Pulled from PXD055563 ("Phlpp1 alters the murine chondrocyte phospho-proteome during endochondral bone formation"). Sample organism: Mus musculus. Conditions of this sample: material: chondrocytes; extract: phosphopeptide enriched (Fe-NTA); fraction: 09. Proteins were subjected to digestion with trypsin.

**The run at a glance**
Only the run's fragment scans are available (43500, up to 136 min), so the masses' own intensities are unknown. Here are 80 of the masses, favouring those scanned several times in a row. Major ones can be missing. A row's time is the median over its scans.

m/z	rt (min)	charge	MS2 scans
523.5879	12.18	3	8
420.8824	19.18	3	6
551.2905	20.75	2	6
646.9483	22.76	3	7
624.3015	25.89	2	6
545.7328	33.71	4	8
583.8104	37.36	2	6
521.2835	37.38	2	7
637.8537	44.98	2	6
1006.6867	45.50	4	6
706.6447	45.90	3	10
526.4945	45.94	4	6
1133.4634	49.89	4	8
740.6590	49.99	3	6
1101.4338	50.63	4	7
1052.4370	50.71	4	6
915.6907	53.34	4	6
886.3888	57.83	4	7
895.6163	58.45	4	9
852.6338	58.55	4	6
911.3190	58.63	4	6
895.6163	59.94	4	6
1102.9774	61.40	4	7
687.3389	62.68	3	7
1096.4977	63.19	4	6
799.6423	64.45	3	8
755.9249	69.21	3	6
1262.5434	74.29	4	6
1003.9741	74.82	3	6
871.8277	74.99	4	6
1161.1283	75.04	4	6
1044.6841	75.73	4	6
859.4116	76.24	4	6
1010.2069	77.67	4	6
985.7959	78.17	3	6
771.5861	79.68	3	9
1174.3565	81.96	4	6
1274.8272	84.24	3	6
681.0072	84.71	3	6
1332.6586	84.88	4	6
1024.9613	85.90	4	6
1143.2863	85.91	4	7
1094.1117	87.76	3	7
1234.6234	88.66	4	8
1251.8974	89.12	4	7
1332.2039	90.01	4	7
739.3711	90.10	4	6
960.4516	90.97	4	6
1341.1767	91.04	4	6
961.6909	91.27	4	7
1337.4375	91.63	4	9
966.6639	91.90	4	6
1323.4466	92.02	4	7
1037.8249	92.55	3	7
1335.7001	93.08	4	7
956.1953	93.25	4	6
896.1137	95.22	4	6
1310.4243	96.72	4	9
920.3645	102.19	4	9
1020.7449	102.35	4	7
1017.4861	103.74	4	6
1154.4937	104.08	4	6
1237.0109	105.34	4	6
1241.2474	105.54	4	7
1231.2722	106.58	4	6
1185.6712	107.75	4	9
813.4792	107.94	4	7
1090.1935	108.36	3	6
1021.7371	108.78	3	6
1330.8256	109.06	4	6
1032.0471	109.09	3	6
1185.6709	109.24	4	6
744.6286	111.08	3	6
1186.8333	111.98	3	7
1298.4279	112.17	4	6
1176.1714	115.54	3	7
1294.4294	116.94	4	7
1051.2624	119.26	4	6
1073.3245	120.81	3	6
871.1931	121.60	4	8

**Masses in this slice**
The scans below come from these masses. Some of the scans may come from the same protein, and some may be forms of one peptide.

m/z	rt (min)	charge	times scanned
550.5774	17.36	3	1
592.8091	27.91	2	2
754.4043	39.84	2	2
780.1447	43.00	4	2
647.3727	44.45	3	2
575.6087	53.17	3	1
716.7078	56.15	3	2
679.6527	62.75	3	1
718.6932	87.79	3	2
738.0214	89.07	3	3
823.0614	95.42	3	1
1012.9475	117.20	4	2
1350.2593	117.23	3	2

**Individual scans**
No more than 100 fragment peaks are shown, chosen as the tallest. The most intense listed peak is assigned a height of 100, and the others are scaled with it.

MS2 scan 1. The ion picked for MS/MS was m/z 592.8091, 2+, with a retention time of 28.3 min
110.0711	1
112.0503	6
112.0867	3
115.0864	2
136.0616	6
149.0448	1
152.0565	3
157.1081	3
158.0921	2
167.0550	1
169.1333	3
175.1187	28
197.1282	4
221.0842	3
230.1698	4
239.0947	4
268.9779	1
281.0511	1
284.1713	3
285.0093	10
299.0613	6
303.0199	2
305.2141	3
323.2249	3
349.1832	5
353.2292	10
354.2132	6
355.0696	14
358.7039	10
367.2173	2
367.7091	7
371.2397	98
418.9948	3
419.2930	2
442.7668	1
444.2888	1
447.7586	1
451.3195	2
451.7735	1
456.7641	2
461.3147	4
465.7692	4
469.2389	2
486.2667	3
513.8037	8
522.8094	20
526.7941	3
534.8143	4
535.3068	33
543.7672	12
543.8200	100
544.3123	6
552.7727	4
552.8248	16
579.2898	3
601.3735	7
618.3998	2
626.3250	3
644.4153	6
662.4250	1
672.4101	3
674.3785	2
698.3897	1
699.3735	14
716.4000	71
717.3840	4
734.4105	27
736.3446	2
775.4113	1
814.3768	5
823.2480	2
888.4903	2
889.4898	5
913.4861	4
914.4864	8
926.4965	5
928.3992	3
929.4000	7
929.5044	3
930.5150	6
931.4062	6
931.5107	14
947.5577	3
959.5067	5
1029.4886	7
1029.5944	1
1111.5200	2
Labelled peaks: 175.1187 is y1, 371.2397 is y3, 486.2667 is y4, 461.3147 is b1, 814.3768 is b4, 157.1081 is y1-H2O, 158.0921 is y1-NH3, 353.2292 is y3-H2O, 354.2132 is y3-NH3, 469.2389 is y4-NH3, 626.3250 is y6-H3PO4, 601.3735 is b3-H3PO4, 716.4000 is b4-H3PO4, 358.7039 is b4-H3PO4^2+, 456.7641 is b6-H3PO4^2+, 543.8200 is precursor-H3PO4^2+, 169.1333 is internal PV-CO, 197.1282 is internal PV, 112.0867 is Imm-R-NH3, 305.2141 is tag ion
Best candidate: [+304.2071]-RAS[+79.9663]DPVR (tentative, 60%)
Source protein: Transcriptional activator GLI3 (Gli3, Q61602) (or a close relative), if the peptide is right

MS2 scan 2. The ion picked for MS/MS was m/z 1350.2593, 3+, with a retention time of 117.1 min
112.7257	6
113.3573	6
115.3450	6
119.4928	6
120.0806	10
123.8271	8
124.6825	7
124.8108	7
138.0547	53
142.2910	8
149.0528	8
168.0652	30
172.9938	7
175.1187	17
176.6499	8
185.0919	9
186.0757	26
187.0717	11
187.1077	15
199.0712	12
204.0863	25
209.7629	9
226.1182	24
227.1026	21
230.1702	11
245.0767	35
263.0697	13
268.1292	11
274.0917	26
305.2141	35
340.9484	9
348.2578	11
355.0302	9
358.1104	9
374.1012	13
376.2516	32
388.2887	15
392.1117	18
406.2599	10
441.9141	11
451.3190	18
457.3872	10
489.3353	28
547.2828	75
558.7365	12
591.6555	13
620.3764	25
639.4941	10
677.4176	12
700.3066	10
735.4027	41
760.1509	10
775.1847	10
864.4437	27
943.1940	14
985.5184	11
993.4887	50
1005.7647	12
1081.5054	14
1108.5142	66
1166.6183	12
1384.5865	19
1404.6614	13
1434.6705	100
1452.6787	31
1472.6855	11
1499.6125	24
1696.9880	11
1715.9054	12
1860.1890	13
Labelled peaks: 175.1187 is y1, 547.2828 is y5, 376.2516 is b1, 489.3353 is b2, 620.3764 is b3, 735.4027 is b4, 864.4437 is b5, 993.4887 is b6, 1108.5142 is b7, 1384.5865 is b9, 1499.6125 is b10, 1081.5054 is y10-H3PO4, 1434.6705 is y13-H3PO4, 348.2578 is a1, 185.0919 is internal PS, 187.0717 is internal DA, 226.1182 is internal PQ, 245.0767 is internal DE, 263.0697 is internal DM[+15.9949], 374.1012 is internal EDM[+15.9949]-H2O, 392.1117 is internal EDM[+15.9949], 120.0806 is Imm-F, 305.2141 is tag ion
Best candidate: [+304.2071]-ALMDEEDM[+15.9949]EDVVDADEYLIPQQGFFNS[+79.9663]PSTSR (good, 90%)
Source protein: Epidermal growth factor receptor (Egfr, Q01279)

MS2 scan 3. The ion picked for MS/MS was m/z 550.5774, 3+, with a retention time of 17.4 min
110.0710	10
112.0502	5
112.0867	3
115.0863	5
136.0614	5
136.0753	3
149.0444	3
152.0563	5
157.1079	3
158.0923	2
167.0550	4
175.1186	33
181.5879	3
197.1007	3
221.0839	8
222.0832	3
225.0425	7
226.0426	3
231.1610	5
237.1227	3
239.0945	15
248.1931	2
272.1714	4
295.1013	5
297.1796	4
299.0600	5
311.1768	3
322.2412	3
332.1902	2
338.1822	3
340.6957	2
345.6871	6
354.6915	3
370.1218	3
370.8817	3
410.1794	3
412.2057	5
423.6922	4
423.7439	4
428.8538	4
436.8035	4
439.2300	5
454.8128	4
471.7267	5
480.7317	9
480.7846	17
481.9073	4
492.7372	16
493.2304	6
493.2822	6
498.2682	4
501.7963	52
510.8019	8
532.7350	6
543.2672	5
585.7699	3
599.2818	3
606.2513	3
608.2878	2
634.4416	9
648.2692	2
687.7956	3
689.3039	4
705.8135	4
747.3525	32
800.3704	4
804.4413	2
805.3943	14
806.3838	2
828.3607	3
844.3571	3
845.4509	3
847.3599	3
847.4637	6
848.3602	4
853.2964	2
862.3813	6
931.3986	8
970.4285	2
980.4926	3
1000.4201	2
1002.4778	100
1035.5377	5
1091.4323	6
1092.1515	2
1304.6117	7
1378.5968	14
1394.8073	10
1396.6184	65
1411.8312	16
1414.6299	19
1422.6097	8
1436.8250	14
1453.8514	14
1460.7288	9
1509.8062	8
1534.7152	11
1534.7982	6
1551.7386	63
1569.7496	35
Labelled peaks: 175.1186 is y1, 338.1822 is y2, 439.2300 is y3, 747.3525 is y7, 862.3813 is y8, 231.1610 is b1^2+, 311.1768 is b2^2+, 606.2513 is b8^2+, 157.1079 is y1-H2O, 158.0923 is y1-NH3, 931.3986 is y9-H3PO4, 1091.4323 is y10-H3PO4, 345.6871 is b3-H3PO4^2+, 805.3943 is b4-H3PO4, 110.0710 is Imm-H, 112.0867 is Imm-R-NH3, 136.0753 is Imm-Y
Best candidate: [+304.2071]-RC[+57.0215]S[+79.9663]DGGGHTYR (firm, 99%)
Source protein: Transcriptional activator GLI3 (Gli3, Q61602)

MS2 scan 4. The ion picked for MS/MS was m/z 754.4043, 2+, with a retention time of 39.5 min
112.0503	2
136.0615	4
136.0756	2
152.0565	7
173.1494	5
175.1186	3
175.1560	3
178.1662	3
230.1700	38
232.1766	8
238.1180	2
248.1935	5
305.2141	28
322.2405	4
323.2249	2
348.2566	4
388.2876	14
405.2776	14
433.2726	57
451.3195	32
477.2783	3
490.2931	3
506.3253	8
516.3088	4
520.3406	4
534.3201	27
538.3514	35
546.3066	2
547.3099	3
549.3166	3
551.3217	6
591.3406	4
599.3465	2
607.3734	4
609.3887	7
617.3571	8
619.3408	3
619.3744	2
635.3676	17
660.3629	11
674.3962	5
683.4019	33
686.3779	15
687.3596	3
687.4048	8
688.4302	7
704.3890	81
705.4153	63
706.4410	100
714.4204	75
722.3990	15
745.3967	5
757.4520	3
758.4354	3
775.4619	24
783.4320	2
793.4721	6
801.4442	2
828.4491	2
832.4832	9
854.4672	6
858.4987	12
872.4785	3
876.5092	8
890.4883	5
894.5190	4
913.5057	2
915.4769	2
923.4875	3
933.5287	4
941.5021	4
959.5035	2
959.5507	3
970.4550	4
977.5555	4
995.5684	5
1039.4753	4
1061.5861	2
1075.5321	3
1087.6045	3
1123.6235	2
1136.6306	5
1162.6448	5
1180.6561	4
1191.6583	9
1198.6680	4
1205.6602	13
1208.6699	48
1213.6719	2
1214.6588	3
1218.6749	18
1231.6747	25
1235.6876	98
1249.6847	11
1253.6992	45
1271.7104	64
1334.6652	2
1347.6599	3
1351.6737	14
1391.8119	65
Labelled peaks: 451.3195 is y1, 538.3514 is y2, 609.3887 is y3, 706.4410 is y4, 1075.5321 is y7, 433.2726 is b1, 534.3201 is b2, 635.3676 is b3, 970.4550 is b6, 520.3406 is y2-H2O, 688.4302 is y4-H2O, 775.4619 is y5-H3PO4, 876.5092 is y6-H3PO4, 977.5555 is y7-H3PO4, 516.3088 is b2-H2O, 617.3571 is b3-H2O, 704.3890 is b4-H3PO4, 801.4442 is b5-H3PO4, 872.4785 is b6-H3PO4, 959.5035 is b7-H3PO4, 1039.4753 is b7-H2O, 405.2776 is a1, 506.3253 is a2, 607.3734 is a3, 705.4153 is precursor-H3PO4^2+, 745.3967 is precursor-H2O^2+, 305.2141 is tag ion
Best candidate: [+304.2071]-QTTS[+79.9663]PASK[+304.2071] (firm, 98%)
Source protein: Nucleolar transcription factor 1 (Ubtf, P25976)

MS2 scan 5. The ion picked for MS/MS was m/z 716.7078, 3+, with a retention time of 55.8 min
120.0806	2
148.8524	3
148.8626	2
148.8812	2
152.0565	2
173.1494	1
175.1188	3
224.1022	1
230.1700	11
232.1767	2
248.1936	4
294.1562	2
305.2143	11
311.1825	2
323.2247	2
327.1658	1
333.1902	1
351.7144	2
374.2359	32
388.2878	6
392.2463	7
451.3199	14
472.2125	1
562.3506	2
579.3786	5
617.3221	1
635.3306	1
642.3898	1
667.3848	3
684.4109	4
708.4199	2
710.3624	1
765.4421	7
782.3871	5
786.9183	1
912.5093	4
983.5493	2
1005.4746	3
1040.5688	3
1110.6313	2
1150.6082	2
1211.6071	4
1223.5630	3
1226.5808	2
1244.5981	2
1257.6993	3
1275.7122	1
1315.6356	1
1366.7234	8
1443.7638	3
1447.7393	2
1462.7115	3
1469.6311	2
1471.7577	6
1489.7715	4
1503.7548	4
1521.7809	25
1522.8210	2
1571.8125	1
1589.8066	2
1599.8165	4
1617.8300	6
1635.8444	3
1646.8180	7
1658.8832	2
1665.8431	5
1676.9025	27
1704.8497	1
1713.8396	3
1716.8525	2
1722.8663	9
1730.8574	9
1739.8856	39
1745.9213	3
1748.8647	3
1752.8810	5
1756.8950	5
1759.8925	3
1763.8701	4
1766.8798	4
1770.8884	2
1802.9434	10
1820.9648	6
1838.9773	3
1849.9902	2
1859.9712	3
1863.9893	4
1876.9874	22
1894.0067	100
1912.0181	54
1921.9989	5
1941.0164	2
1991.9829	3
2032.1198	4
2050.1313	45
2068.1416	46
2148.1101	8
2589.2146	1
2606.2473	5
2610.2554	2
Labelled peaks: 451.3199 is y1, 579.3786 is y2, 708.4199 is y3, 765.4421 is y4, 912.5093 is y5, 983.5493 is y6, 1040.5688 is y7, 1366.7234 is y10, 1522.8210 is y11, 1676.9025 is y13, 472.2125 is b1, 782.3871 is b4, 562.3506 is y2-NH3, 1150.6082 is y8-H2O, 1658.8832 is y13-H2O, 684.4109 is b4-H3PO4, 1471.7577 is b12-H3PO4, 1599.8165 is b13-H3PO4, 2148.1101 is precursor, 120.0806 is Imm-F, 305.2143 is tag ion
Best candidate: [+304.2071]-S[+79.9663]PGRPTQGAFGEQK[+304.2071] (good, 90%)
Source protein: Transcriptional activator GLI3 (Gli3, Q61602)

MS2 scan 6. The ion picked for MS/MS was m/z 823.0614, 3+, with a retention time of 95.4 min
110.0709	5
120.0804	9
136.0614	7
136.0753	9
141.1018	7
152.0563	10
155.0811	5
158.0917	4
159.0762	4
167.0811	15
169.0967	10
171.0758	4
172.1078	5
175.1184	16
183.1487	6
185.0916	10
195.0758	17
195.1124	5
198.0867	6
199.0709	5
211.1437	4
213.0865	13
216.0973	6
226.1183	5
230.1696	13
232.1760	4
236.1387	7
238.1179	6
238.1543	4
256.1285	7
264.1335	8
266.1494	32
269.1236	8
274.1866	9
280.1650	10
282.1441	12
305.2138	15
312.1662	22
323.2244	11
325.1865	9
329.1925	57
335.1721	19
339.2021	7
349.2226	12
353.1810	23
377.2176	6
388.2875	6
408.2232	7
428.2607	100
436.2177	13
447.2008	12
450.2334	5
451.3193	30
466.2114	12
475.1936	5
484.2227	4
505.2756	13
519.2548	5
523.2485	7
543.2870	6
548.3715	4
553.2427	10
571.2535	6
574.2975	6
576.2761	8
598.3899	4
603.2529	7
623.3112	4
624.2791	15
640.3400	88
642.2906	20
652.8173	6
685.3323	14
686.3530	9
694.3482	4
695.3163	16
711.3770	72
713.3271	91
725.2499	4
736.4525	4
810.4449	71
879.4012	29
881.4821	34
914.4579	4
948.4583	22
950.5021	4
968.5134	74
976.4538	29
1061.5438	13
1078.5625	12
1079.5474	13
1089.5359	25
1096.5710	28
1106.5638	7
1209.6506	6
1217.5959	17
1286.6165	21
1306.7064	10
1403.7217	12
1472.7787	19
Labelled peaks: 175.1184 is y1, 329.1925 is y3, 428.2607 is y4, 543.2870 is y5, 640.3400 is y6, 711.3770 is y7, 810.4449 is y8, 881.4821 is y9, 968.5134 is y10, 1096.5710 is y11, 1209.6506 is y12, 1306.7064 is y13, 185.0916 is b2, 282.1441 is b3, 450.2334 is b5, 158.0917 is y1-NH3, 312.1662 is y3-NH3, 623.3112 is y6-NH3, 694.3482 is y7-NH3, 950.5021 is y10-H2O, 1078.5625 is y11-H2O, 1079.5474 is y11-NH3, 1472.7787 is y15-H3PO4, 167.0811 is b2-H2O, 264.1335 is b3-H2O, 519.2548 is b6-H2O, 879.4012 is b10-H2O, 976.4538 is b11-H2O, 141.1018 is internal AP-CO, 155.0811 is internal PG, 159.0762 is internal AS, 169.0967 is internal AP, 183.1487 is internal PL-CO, 195.1124 is internal PP, 198.0867 is internal QS-H2O, 211.1437 is internal PL, 213.0865 is internal PD, 216.0973 is internal QS, 238.1179 is internal PAS-H2O, 256.1285 is internal PAS, 266.1494 is internal APP, 339.2021 is internal PLQ, 353.1810 is internal PPAS, 475.1936 is internal PS[+79.9663]PL, 484.2227 is internal PPASM, 571.2535 is internal PPASMS, 603.2529 is internal PS[+79.9663]PLQ
Best candidate: [+42.0106]-AAPPASMSAAPS[+79.9663]PLQSAVAPDVPGR (speculative, 35%); or [+42.0106]-AAPPAS[+79.9663]MSAAPSPLQSAVAPDVPGR (speculative, 30%); or [+42.0106]-AAPPASMS[+79.9663]AAPSPLQSAVAPDVPGR (speculative, 30%)
Too few site-determining ions to place the modification firmly.
Source protein: Uridine-cytidine kinase-like 1 (Uckl1, Q91YL3)

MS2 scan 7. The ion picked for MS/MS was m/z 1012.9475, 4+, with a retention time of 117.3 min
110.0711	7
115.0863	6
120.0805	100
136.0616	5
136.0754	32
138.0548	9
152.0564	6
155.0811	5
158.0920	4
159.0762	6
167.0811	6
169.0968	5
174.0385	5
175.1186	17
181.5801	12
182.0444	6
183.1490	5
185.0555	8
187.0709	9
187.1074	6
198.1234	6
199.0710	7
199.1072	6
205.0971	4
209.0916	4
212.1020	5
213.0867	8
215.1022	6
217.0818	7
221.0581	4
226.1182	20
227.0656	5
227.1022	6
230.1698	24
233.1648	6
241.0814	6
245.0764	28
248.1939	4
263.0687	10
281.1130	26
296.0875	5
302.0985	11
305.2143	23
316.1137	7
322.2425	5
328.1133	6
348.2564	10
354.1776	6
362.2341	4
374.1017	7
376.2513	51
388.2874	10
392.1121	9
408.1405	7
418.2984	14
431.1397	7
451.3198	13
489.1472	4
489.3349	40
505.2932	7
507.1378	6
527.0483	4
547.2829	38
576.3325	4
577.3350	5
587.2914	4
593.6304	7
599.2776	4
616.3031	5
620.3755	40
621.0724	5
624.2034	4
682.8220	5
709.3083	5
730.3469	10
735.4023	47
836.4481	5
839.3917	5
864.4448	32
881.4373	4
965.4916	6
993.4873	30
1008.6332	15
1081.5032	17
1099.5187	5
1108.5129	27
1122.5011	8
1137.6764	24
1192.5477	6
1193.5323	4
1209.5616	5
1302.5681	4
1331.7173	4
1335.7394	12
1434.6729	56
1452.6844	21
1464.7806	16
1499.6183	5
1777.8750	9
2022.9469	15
Same neutral mass as scan 2, at another charge and at about the same time. Recurring here: scan 2's b3, b4, b5, b6, b7, b10, y1 and y5.
Labelled peaks: 175.1186 is y1, 547.2829 is y5, 376.2513 is b1, 489.3349 is b2, 620.3755 is b3, 735.4023 is b4, 864.4448 is b5, 993.4873 is b6, 1108.5129 is b7, 1499.6183 is b10, 158.0920 is y1-NH3, 616.3031 is y6-H3PO4, 730.3469 is y7-H3PO4, 1081.5032 is y10-H3PO4, 1209.5616 is y11-H3PO4, 1434.6729 is y13-H3PO4, 348.2564 is a1, 836.4481 is a5, 965.4916 is a6, 159.0762 is internal DA-CO, 187.0709 is internal DA, 187.1074 is internal DV-CO, 198.1234 is internal PQ-CO, 205.0971 is internal GF, 215.1022 is internal DV, 217.0818 is internal DE-CO, 226.1182 is internal PQ, 227.0656 is internal DE-H2O, 245.0764 is internal DE, 263.0687 is internal DM[+15.9949], 302.0985 is internal DAD, 316.1137 is internal ADE, 354.1776 is internal PQQ, 374.1017 is internal EDM[+15.9949]-H2O, 392.1121 is internal EDM[+15.9949], 408.1405 is internal DEY, 431.1397 is internal DADE, 489.1472 is internal DEED, 507.1378 is internal DM[+15.9949]ED, 120.0805 is Imm-F, 136.0754 is Imm-Y, 305.2143 is tag ion
Best candidate: [+304.2071]-ALMDEEDM[+15.9949]EDVVDADEYLIPQQGFFNS[+79.9663]PSTSR (good, 90%)
Source protein: Epidermal growth factor receptor (Egfr, Q01279)

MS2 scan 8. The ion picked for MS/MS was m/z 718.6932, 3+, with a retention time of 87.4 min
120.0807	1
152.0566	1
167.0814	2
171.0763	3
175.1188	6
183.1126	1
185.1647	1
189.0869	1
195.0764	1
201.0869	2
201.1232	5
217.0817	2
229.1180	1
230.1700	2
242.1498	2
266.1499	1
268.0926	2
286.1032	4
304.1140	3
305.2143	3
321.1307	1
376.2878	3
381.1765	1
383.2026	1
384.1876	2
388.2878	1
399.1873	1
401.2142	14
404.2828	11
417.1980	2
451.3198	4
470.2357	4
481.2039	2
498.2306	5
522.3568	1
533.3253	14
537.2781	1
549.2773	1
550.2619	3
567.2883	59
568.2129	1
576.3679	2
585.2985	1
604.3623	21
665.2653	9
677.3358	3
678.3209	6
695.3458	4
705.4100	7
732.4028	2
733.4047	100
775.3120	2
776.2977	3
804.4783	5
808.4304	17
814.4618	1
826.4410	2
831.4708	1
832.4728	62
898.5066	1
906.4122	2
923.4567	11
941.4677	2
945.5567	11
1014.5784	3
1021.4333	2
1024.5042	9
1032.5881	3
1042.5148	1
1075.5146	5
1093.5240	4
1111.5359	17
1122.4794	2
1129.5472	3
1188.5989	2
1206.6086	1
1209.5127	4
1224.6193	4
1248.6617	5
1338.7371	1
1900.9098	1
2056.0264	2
Labelled peaks: 175.1188 is y1, 401.2142 is y3, 568.2129 is y4, 665.2653 is y5, 906.4122 is y7, 1021.4333 is y8, 1122.4794 is y9, 1209.5127 is y10, 404.2828 is b1, 533.3253 is b2, 604.3623 is b3, 733.4047 is b4, 832.4728 is b5, 945.5567 is b6, 1032.5881 is b7, 1248.6617 is b9, 383.2026 is y3-H2O, 384.1876 is y3-NH3, 470.2357 is y4-H3PO4, 567.2883 is y5-H3PO4, 695.3458 is y6-H3PO4, 775.3120 is y6-H2O, 776.2977 is y6-NH3, 808.4304 is y7-H3PO4, 923.4567 is y8-H3PO4, 1024.5042 is y9-H3PO4, 1111.5359 is y10-H3PO4, 1224.6193 is y11-H3PO4, 814.4618 is b5-H2O, 1014.5784 is b7-H2O, 376.2878 is a1, 576.3679 is a3, 705.4100 is a4, 804.4783 is a5, 171.0763 is internal ST-H2O, 183.1126 is internal LS-H2O, 189.0869 is internal ST, 201.0869 is internal EA, 201.1232 is internal LS, 217.0817 is internal TD, 229.1180 is internal EV, 242.1498 is internal IQ, 286.1032 is internal STD-H2O, 304.1140 is internal STD, 417.1980 is internal LSTD, 305.2143 is tag ion
Best candidate: [+304.2071]-VEAEVLSTDIQPS[+79.9663]PER (firm, 99%)
Source protein: Lysine-specific demethylase 5A (Kdm5a, Q3UXZ9)

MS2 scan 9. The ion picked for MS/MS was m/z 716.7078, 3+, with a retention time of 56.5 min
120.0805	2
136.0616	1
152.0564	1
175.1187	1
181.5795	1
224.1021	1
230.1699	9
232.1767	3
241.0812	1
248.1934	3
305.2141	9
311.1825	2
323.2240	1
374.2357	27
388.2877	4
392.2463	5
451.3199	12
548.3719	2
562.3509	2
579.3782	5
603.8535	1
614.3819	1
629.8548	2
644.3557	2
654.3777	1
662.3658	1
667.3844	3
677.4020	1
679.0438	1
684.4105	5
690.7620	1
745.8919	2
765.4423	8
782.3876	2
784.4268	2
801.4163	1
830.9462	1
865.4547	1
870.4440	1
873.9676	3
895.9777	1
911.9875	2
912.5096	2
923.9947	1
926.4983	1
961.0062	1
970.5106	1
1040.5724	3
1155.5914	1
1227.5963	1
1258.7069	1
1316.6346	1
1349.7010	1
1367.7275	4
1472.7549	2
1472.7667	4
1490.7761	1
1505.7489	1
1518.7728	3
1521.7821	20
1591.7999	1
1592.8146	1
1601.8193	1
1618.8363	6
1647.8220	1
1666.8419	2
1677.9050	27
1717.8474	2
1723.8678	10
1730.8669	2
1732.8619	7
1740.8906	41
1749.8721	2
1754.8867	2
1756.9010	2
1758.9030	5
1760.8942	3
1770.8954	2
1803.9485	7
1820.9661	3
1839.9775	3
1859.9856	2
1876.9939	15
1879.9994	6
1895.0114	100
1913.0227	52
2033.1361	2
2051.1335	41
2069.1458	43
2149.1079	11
The same precursor as scan 5. Recurring here: scan 5's b4, y1, y2, y4, y5 and y7.
Labelled peaks: 451.3199 is y1, 579.3782 is y2, 765.4423 is y4, 912.5096 is y5, 1040.5724 is y7, 782.3876 is b4, 562.3509 is y2-NH3, 1349.7010 is y10-NH3, 684.4105 is b4-H3PO4, 120.0805 is Imm-F, 305.2141 is tag ion
Best candidate: [+304.2071]-S[+79.9663]PGRPTQGAFGEQK[+304.2071] (good, 90%)
Source protein: Transcriptional activator GLI3 (Gli3, Q61602)

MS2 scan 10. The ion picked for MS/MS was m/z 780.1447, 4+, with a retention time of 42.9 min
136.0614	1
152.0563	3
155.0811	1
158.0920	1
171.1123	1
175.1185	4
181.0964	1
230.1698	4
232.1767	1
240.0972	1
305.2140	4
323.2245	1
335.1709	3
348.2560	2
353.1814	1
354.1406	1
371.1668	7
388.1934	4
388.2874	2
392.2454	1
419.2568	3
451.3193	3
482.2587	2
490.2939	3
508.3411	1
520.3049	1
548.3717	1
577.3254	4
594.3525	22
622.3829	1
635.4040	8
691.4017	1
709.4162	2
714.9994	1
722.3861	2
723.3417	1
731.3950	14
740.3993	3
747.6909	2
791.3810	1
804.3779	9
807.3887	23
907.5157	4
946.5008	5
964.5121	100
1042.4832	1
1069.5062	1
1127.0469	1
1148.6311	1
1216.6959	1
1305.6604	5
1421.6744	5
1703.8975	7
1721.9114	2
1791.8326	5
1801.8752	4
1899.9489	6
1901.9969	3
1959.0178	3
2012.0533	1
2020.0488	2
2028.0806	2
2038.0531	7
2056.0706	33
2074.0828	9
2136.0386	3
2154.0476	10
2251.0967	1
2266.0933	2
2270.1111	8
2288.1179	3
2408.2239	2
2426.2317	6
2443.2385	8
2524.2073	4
Labelled peaks: no ion series assigned
Best candidate: no peptide assigned

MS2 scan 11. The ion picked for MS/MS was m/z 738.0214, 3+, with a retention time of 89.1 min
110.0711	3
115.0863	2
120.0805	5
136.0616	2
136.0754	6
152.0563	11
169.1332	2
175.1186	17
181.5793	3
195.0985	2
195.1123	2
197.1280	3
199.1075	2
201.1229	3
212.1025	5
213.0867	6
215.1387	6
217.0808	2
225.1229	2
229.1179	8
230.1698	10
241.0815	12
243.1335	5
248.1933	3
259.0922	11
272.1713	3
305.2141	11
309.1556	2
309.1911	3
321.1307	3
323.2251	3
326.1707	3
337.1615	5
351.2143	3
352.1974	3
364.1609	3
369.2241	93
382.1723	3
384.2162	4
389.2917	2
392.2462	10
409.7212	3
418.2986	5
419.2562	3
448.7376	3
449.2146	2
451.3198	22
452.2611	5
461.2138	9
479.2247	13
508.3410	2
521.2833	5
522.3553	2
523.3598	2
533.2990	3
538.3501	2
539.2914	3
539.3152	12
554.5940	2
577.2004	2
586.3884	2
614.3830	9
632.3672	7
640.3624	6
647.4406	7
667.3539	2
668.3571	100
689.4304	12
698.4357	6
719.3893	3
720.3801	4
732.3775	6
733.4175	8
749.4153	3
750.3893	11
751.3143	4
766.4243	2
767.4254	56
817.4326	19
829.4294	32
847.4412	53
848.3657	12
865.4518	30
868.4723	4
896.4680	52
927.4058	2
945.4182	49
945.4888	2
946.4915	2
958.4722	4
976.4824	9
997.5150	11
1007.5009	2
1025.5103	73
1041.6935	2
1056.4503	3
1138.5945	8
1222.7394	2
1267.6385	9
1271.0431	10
Labelled peaks: 175.1186 is y1, 272.1713 is y2, 369.2241 is y3, 751.3143 is y6, 848.3657 is y7, 945.4182 is y8, 392.2462 is b1, 539.3152 is b2, 668.3571 is b3, 767.4254 is b4, 896.4680 is b5, 1025.5103 is b6, 1138.5945 is b7, 1267.6385 is b8, 351.2143 is y3-H2O, 352.1974 is y3-NH3, 452.2611 is y4-H3PO4, 539.2914 is y5-H3PO4, 750.3893 is y7-H3PO4, 847.4412 is y8-H3PO4, 927.4058 is y8-H2O, 976.4824 is y9-H3PO4, 1056.4503 is y9-H2O, 749.4153 is b4-H2O, 1007.5009 is b6-H2O, 640.3624 is a3, 868.4723 is a5, 997.5150 is a6, 195.1123 is internal PP, 201.1229 is internal EV-CO, 212.1025 is internal PN, 215.1387 is internal EI-CO, 225.1229 is internal EI-H2O, 229.1179 is internal EV, 241.0815 is internal EE-H2O, 243.1335 is internal EI, 259.0922 is internal EE, 309.1556 is internal PPN, 577.2004 is internal PPNST[+79.9663], 120.0805 is Imm-F, 305.2141 is tag ion
Best candidate: [+304.2071]-SFEVEEIEPPNST[+79.9663]PPR (good, 95%)
Source protein: Septin-9 (Septin9, Q80UG5)

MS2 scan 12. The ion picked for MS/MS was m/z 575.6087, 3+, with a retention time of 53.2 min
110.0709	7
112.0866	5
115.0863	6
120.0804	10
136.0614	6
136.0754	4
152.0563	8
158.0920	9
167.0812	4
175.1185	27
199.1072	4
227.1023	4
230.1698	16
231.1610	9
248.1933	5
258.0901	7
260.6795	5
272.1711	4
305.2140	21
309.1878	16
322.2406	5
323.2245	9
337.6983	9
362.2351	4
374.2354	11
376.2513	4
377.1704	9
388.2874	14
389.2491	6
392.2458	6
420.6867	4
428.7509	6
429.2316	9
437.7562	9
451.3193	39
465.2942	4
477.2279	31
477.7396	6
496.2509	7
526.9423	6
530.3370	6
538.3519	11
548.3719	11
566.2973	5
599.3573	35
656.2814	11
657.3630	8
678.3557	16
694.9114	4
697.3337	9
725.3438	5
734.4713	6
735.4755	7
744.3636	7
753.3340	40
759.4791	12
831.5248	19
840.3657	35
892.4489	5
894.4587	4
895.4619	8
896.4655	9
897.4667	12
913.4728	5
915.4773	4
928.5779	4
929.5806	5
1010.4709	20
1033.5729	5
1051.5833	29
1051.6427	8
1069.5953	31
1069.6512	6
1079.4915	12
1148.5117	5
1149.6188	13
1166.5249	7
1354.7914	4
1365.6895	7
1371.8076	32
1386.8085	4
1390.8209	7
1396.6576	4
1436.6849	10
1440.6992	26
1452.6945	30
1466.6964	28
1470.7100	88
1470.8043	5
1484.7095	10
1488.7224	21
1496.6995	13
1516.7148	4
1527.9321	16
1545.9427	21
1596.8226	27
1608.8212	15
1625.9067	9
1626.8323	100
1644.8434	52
Labelled peaks: 175.1185 is y1, 496.2509 is y4, 656.2814 is y5, 753.3340 is y6, 377.1704 is y6^2+, 840.3657 is y7, 420.6867 is y7^2+, 477.2279 is y8^2+, 1010.4709 is y9, 231.1610 is b1^2+, 158.0920 is y1-NH3, 1079.4915 is y10-H3PO4, 1166.5249 is y11-H3PO4, 530.3370 is b2-H2O, 697.3337 is b3-H2O, 309.1878 is b3-H3PO4^2+, 337.6983 is b4-H3PO4^2+, 437.7562 is b6-H3PO4^2+, 477.7396 is b6-H2O^2+, 566.2973 is b8-H3PO4^2+, 1365.6895 is b10-H3PO4, 112.0866 is Imm-R-NH3, 120.0804 is Imm-F, 305.2140 is tag ion
Best candidate: [+304.2071]-RSS[+79.9663]GISPC[+57.0215]FSSR (fair, 75%); or [+304.2071]-RS[+79.9663]SGISPC[+57.0215]FSSR (speculative, 25%)
Too few site-determining ions to place the modification firmly.
Source protein: Transcriptional activator GLI3 (Gli3, Q61602)

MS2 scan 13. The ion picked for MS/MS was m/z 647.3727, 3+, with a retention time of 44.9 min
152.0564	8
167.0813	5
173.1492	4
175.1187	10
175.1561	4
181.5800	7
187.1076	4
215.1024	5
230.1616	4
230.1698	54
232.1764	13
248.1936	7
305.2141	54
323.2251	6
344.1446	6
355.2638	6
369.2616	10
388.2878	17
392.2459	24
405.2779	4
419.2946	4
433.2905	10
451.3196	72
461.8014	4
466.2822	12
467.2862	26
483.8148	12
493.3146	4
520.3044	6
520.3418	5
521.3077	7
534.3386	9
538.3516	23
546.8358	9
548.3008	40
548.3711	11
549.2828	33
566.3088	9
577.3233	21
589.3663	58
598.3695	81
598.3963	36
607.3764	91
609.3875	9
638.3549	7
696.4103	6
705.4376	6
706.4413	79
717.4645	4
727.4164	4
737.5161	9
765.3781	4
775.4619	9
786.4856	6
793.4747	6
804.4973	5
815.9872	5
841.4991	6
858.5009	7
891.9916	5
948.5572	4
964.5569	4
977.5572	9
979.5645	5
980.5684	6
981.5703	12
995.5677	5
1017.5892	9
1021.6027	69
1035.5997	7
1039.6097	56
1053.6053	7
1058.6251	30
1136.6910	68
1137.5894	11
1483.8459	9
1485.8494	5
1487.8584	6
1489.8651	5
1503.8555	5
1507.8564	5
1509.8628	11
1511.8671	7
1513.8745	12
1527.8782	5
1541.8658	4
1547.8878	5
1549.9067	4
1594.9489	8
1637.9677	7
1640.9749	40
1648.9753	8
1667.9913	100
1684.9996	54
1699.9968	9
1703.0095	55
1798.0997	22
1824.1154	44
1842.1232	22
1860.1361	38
Relative to scan 4, the neutral mass is about 432.30 Da heavier. Shared peaks include that scan's y1, y2, y3 and y4.
Labelled peaks: 451.3196 is y1, 538.3516 is y2, 609.3875 is y3, 706.4413 is y4, 737.5161 is b1, 369.2616 is b1^2+, 433.2905 is b2^2+, 483.8148 is b3^2+, 534.3386 is b4^2+, 520.3418 is y2-H2O, 775.4619 is y5-H3PO4, 977.5572 is y7-H3PO4, 1136.6910 is b5-H3PO4, 696.4103 is b8-H3PO4^2+, 305.2141 is tag ion
Best candidate: [+304.2071]-K[+304.2071]QTTS[+79.9663]PASK[+304.2071] (good, 85%); or [+304.2071]-K[+304.2071]QTT[+79.9663]SPASK[+304.2071] (speculative, 10%)
Too few site-determining ions to place the modification firmly.
Source protein: Nucleolar transcription factor 1 (Ubtf, P25976)

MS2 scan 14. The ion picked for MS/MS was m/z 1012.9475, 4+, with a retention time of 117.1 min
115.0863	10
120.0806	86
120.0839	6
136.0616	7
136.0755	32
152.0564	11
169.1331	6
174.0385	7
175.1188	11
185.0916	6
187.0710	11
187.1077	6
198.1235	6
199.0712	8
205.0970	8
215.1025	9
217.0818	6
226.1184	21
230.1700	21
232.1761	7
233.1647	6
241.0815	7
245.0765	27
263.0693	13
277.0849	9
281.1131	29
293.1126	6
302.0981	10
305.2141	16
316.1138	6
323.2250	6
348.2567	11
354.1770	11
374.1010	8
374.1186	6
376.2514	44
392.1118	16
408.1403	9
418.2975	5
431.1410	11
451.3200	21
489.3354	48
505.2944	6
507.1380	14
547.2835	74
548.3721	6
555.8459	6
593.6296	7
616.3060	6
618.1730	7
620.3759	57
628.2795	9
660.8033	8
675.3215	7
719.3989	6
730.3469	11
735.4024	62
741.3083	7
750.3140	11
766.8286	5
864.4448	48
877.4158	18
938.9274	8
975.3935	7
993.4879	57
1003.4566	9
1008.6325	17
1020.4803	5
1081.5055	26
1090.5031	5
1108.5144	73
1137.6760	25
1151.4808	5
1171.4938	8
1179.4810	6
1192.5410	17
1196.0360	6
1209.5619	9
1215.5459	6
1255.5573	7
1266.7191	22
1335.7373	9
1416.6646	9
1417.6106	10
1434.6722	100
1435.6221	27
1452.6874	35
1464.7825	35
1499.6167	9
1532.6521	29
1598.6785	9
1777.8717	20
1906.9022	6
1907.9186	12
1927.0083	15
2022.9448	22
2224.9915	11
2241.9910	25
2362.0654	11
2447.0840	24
The same precursor as scan 7 and at about the same time. Shared peaks include scan 7's b3, b4, b5, b6, b7, b10, y1 and y5.
Labelled peaks: 175.1188 is y1, 547.2835 is y5, 975.3935 is y8, 1179.4810 is y10, 1532.6521 is y13, 766.8286 is y13^2+, 376.2514 is b1, 489.3354 is b2, 620.3759 is b3, 735.4024 is b4, 864.4448 is b5, 993.4879 is b6, 1108.5144 is b7, 1255.5573 is b8, 1499.6167 is b10, 1598.6785 is b11, 616.3060 is y6-H3PO4, 730.3469 is y7-H3PO4, 877.4158 is y8-H3PO4, 1081.5055 is y10-H3PO4, 1209.5619 is y11-H3PO4, 1434.6722 is y13-H3PO4, 1090.5031 is b7-H2O, 1435.6221 is b10-CH4SO, 348.2567 is a1, 185.0916 is internal PS, 187.0710 is internal DA, 187.1077 is internal DV-CO, 198.1235 is internal PQ-CO, 205.0970 is internal GF, 215.1025 is internal DV, 217.0818 is internal DE-CO, 226.1184 is internal PQ, 245.0765 is internal DE, 263.0693 is internal DM[+15.9949], 277.0849 is internal M[+15.9949]E, 293.1126 is internal EY, 302.0981 is internal DAD, 316.1138 is internal ADE, 354.1770 is internal PQQ, 374.1010 is internal EDM[+15.9949]-H2O, 374.1186 is internal DEE, 392.1118 is internal EDM[+15.9949], 408.1403 is internal DEY, 431.1410 is internal DADE, 507.1380 is internal DM[+15.9949]ED, 120.0806 is Imm-F, 136.0755 is Imm-Y, 305.2141 is tag ion
Best candidate: [+304.2071]-ALMDEEDM[+15.9949]EDVVDADEYLIPQQGFFNS[+79.9663]PSTSR (firm, 99%)
Source protein: Epidermal growth factor receptor (Egfr, Q01279)

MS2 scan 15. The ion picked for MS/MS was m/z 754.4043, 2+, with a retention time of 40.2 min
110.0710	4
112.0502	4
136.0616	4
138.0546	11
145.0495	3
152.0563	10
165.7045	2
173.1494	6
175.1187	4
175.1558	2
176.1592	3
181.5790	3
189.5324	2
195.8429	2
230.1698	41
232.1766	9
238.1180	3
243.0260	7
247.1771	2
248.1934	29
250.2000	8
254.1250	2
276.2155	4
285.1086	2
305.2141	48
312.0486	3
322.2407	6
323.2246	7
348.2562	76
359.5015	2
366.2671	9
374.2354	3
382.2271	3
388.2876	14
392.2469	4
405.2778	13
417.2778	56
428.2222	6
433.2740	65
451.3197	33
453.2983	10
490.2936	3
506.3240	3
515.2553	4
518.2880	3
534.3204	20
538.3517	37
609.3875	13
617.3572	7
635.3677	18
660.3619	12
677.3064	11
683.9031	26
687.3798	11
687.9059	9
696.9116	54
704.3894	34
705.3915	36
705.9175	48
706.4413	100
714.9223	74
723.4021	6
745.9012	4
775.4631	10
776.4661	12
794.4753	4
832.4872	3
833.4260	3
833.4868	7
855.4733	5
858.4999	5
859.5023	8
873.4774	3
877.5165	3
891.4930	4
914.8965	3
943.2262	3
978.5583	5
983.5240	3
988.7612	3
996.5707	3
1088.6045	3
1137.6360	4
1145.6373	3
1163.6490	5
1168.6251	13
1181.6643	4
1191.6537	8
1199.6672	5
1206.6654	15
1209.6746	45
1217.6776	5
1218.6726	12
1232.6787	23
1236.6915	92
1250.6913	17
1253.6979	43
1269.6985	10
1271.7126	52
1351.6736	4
Same precursor as scan 4. Recurring here: scan 4's b1, b2, b3, y1, y2, y3 and y4.
Labelled peaks: 451.3197 is y1, 538.3517 is y2, 609.3875 is y3, 706.4413 is y4, 433.2740 is b1, 534.3204 is b2, 635.3677 is b3, 775.4631 is y5-H3PO4, 428.2222 is y5-H2O^2+, 617.3572 is b3-H2O, 704.3894 is b4-H3PO4, 405.2778 is a1, 506.3240 is a2, 305.2141 is tag ion
Best candidate: [+304.2071]-QTTS[+79.9663]PASK[+304.2071] (firm, 99%)
Source protein: Nucleolar transcription factor 1 (Ubtf, P25976)

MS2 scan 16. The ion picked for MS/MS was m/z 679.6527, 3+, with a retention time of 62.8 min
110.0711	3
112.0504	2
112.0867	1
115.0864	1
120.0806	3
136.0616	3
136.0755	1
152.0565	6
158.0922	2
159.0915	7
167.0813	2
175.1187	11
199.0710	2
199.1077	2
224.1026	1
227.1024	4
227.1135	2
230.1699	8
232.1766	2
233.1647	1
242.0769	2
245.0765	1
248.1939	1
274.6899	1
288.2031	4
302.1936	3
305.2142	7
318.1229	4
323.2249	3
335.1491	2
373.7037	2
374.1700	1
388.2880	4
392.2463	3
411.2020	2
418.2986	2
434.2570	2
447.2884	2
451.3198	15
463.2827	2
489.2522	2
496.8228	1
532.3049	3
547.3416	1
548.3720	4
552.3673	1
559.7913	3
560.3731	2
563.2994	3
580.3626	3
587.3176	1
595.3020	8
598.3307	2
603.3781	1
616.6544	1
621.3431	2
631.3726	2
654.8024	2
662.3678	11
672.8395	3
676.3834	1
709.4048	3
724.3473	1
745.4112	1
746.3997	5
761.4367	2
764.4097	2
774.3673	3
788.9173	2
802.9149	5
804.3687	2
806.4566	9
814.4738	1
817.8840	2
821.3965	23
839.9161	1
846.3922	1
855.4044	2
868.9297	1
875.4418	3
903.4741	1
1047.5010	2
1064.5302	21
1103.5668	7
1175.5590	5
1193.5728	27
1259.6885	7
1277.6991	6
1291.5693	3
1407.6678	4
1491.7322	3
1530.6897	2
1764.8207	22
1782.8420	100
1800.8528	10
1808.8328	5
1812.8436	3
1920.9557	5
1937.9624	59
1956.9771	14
Labelled peaks: 175.1187 is y1, 335.1491 is y2, 595.3020 is y4, 724.3473 is y5, 821.3965 is y6, 411.2020 is y6^2+, 489.2522 is y7^2+, 1064.5302 is y8, 1193.5728 is y9, 654.8024 is y10^2+, 1407.6678 is y11, 392.2463 is b1, 463.2827 is b2, 158.0922 is y1-NH3, 318.1229 is y2-NH3, 804.3687 is y6-NH3, 1047.5010 is y8-NH3, 1175.5590 is y9-H2O, 1291.5693 is y10-NH3, 774.3673 is y13-H3PO4^2+, 532.3049 is b3-H3PO4, 631.3726 is b4-H3PO4, 746.3997 is b5-H3PO4, 875.4418 is b6-H3PO4, 559.7913 is b8-H3PO4^2+, 672.8395 is b10-H3PO4^2+, 1491.7322 is b11-H3PO4, 802.9149 is b12-H3PO4^2+, 374.1700 is internal PEF, 112.0867 is Imm-R-NH3, 120.0806 is Imm-F, 305.2142 is tag ion
Best candidate: [+304.2071]-SAS[+79.9663]VDESRPEFIC[+57.0215]R (firm, 99%)
Source protein: Autophagy-related protein 2 homolog B (Atg2b, Q80XK6)

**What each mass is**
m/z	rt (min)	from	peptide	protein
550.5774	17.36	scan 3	[+304.2071]-RC[+57.0215]S[+79.9663]DGGGHTYR	Gli3
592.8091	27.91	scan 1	[+304.2071]-RAS[+79.9663]DPVR (uncertain)	Gli3 (or a close relative), if the peptide is right
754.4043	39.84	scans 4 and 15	[+304.2071]-QTTS[+79.9663]PASK[+304.2071]	Ubtf
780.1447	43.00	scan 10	no label	-
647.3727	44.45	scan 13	[+304.2071]-K[+304.2071]QTTS[+79.9663]PASK[+304.2071] (site uncertain)	Ubtf
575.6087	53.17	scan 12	[+304.2071]-RSS[+79.9663]GISPC[+57.0215]FSSR (site uncertain)	Gli3
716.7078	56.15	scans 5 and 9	[+304.2071]-S[+79.9663]PGRPTQGAFGEQK[+304.2071]	Gli3
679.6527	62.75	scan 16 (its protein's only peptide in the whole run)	[+304.2071]-SAS[+79.9663]VDESRPEFIC[+57.0215]R	Atg2b (rests on one peptide)
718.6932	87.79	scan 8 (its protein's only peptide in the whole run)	[+304.2071]-VEAEVLSTDIQPS[+79.9663]PER	Kdm5a (rests on one peptide)
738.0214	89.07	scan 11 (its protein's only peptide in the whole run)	[+304.2071]-SFEVEEIEPPNST[+79.9663]PPR	Septin9 (rests on one peptide)
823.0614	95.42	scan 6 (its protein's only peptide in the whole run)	[+42.0106]-AAPPASMSAAPS[+79.9663]PLQSAVAPDVPGR (site uncertain)	Uckl1 (rests on one peptide)
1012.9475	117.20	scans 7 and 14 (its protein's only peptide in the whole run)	[+304.2071]-ALMDEEDM[+15.9949]EDVVDADEYLIPQQGFFNS[+79.9663]PSTSR	Egfr (rests on one peptide)
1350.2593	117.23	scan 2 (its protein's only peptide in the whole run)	[+304.2071]-ALMDEEDM[+15.9949]EDVVDADEYLIPQQGFFNS[+79.9663]PSTSR	Egfr (rests on one peptide)

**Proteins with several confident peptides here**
- Scans 3, 5, 9 and 12: 3 peptides of Transcriptional activator GLI3 (Gli3, Q61602). These scans cover residues 664-677, 863-874 and 978-988 of its 1583 residues. Scan 1 may belong here too.
- Scans 4, 13 and 15: 2 peptides of Nucleolar transcription factor 1 (Ubtf, P25976). These scans cover residues 385-393 of its 765 residues.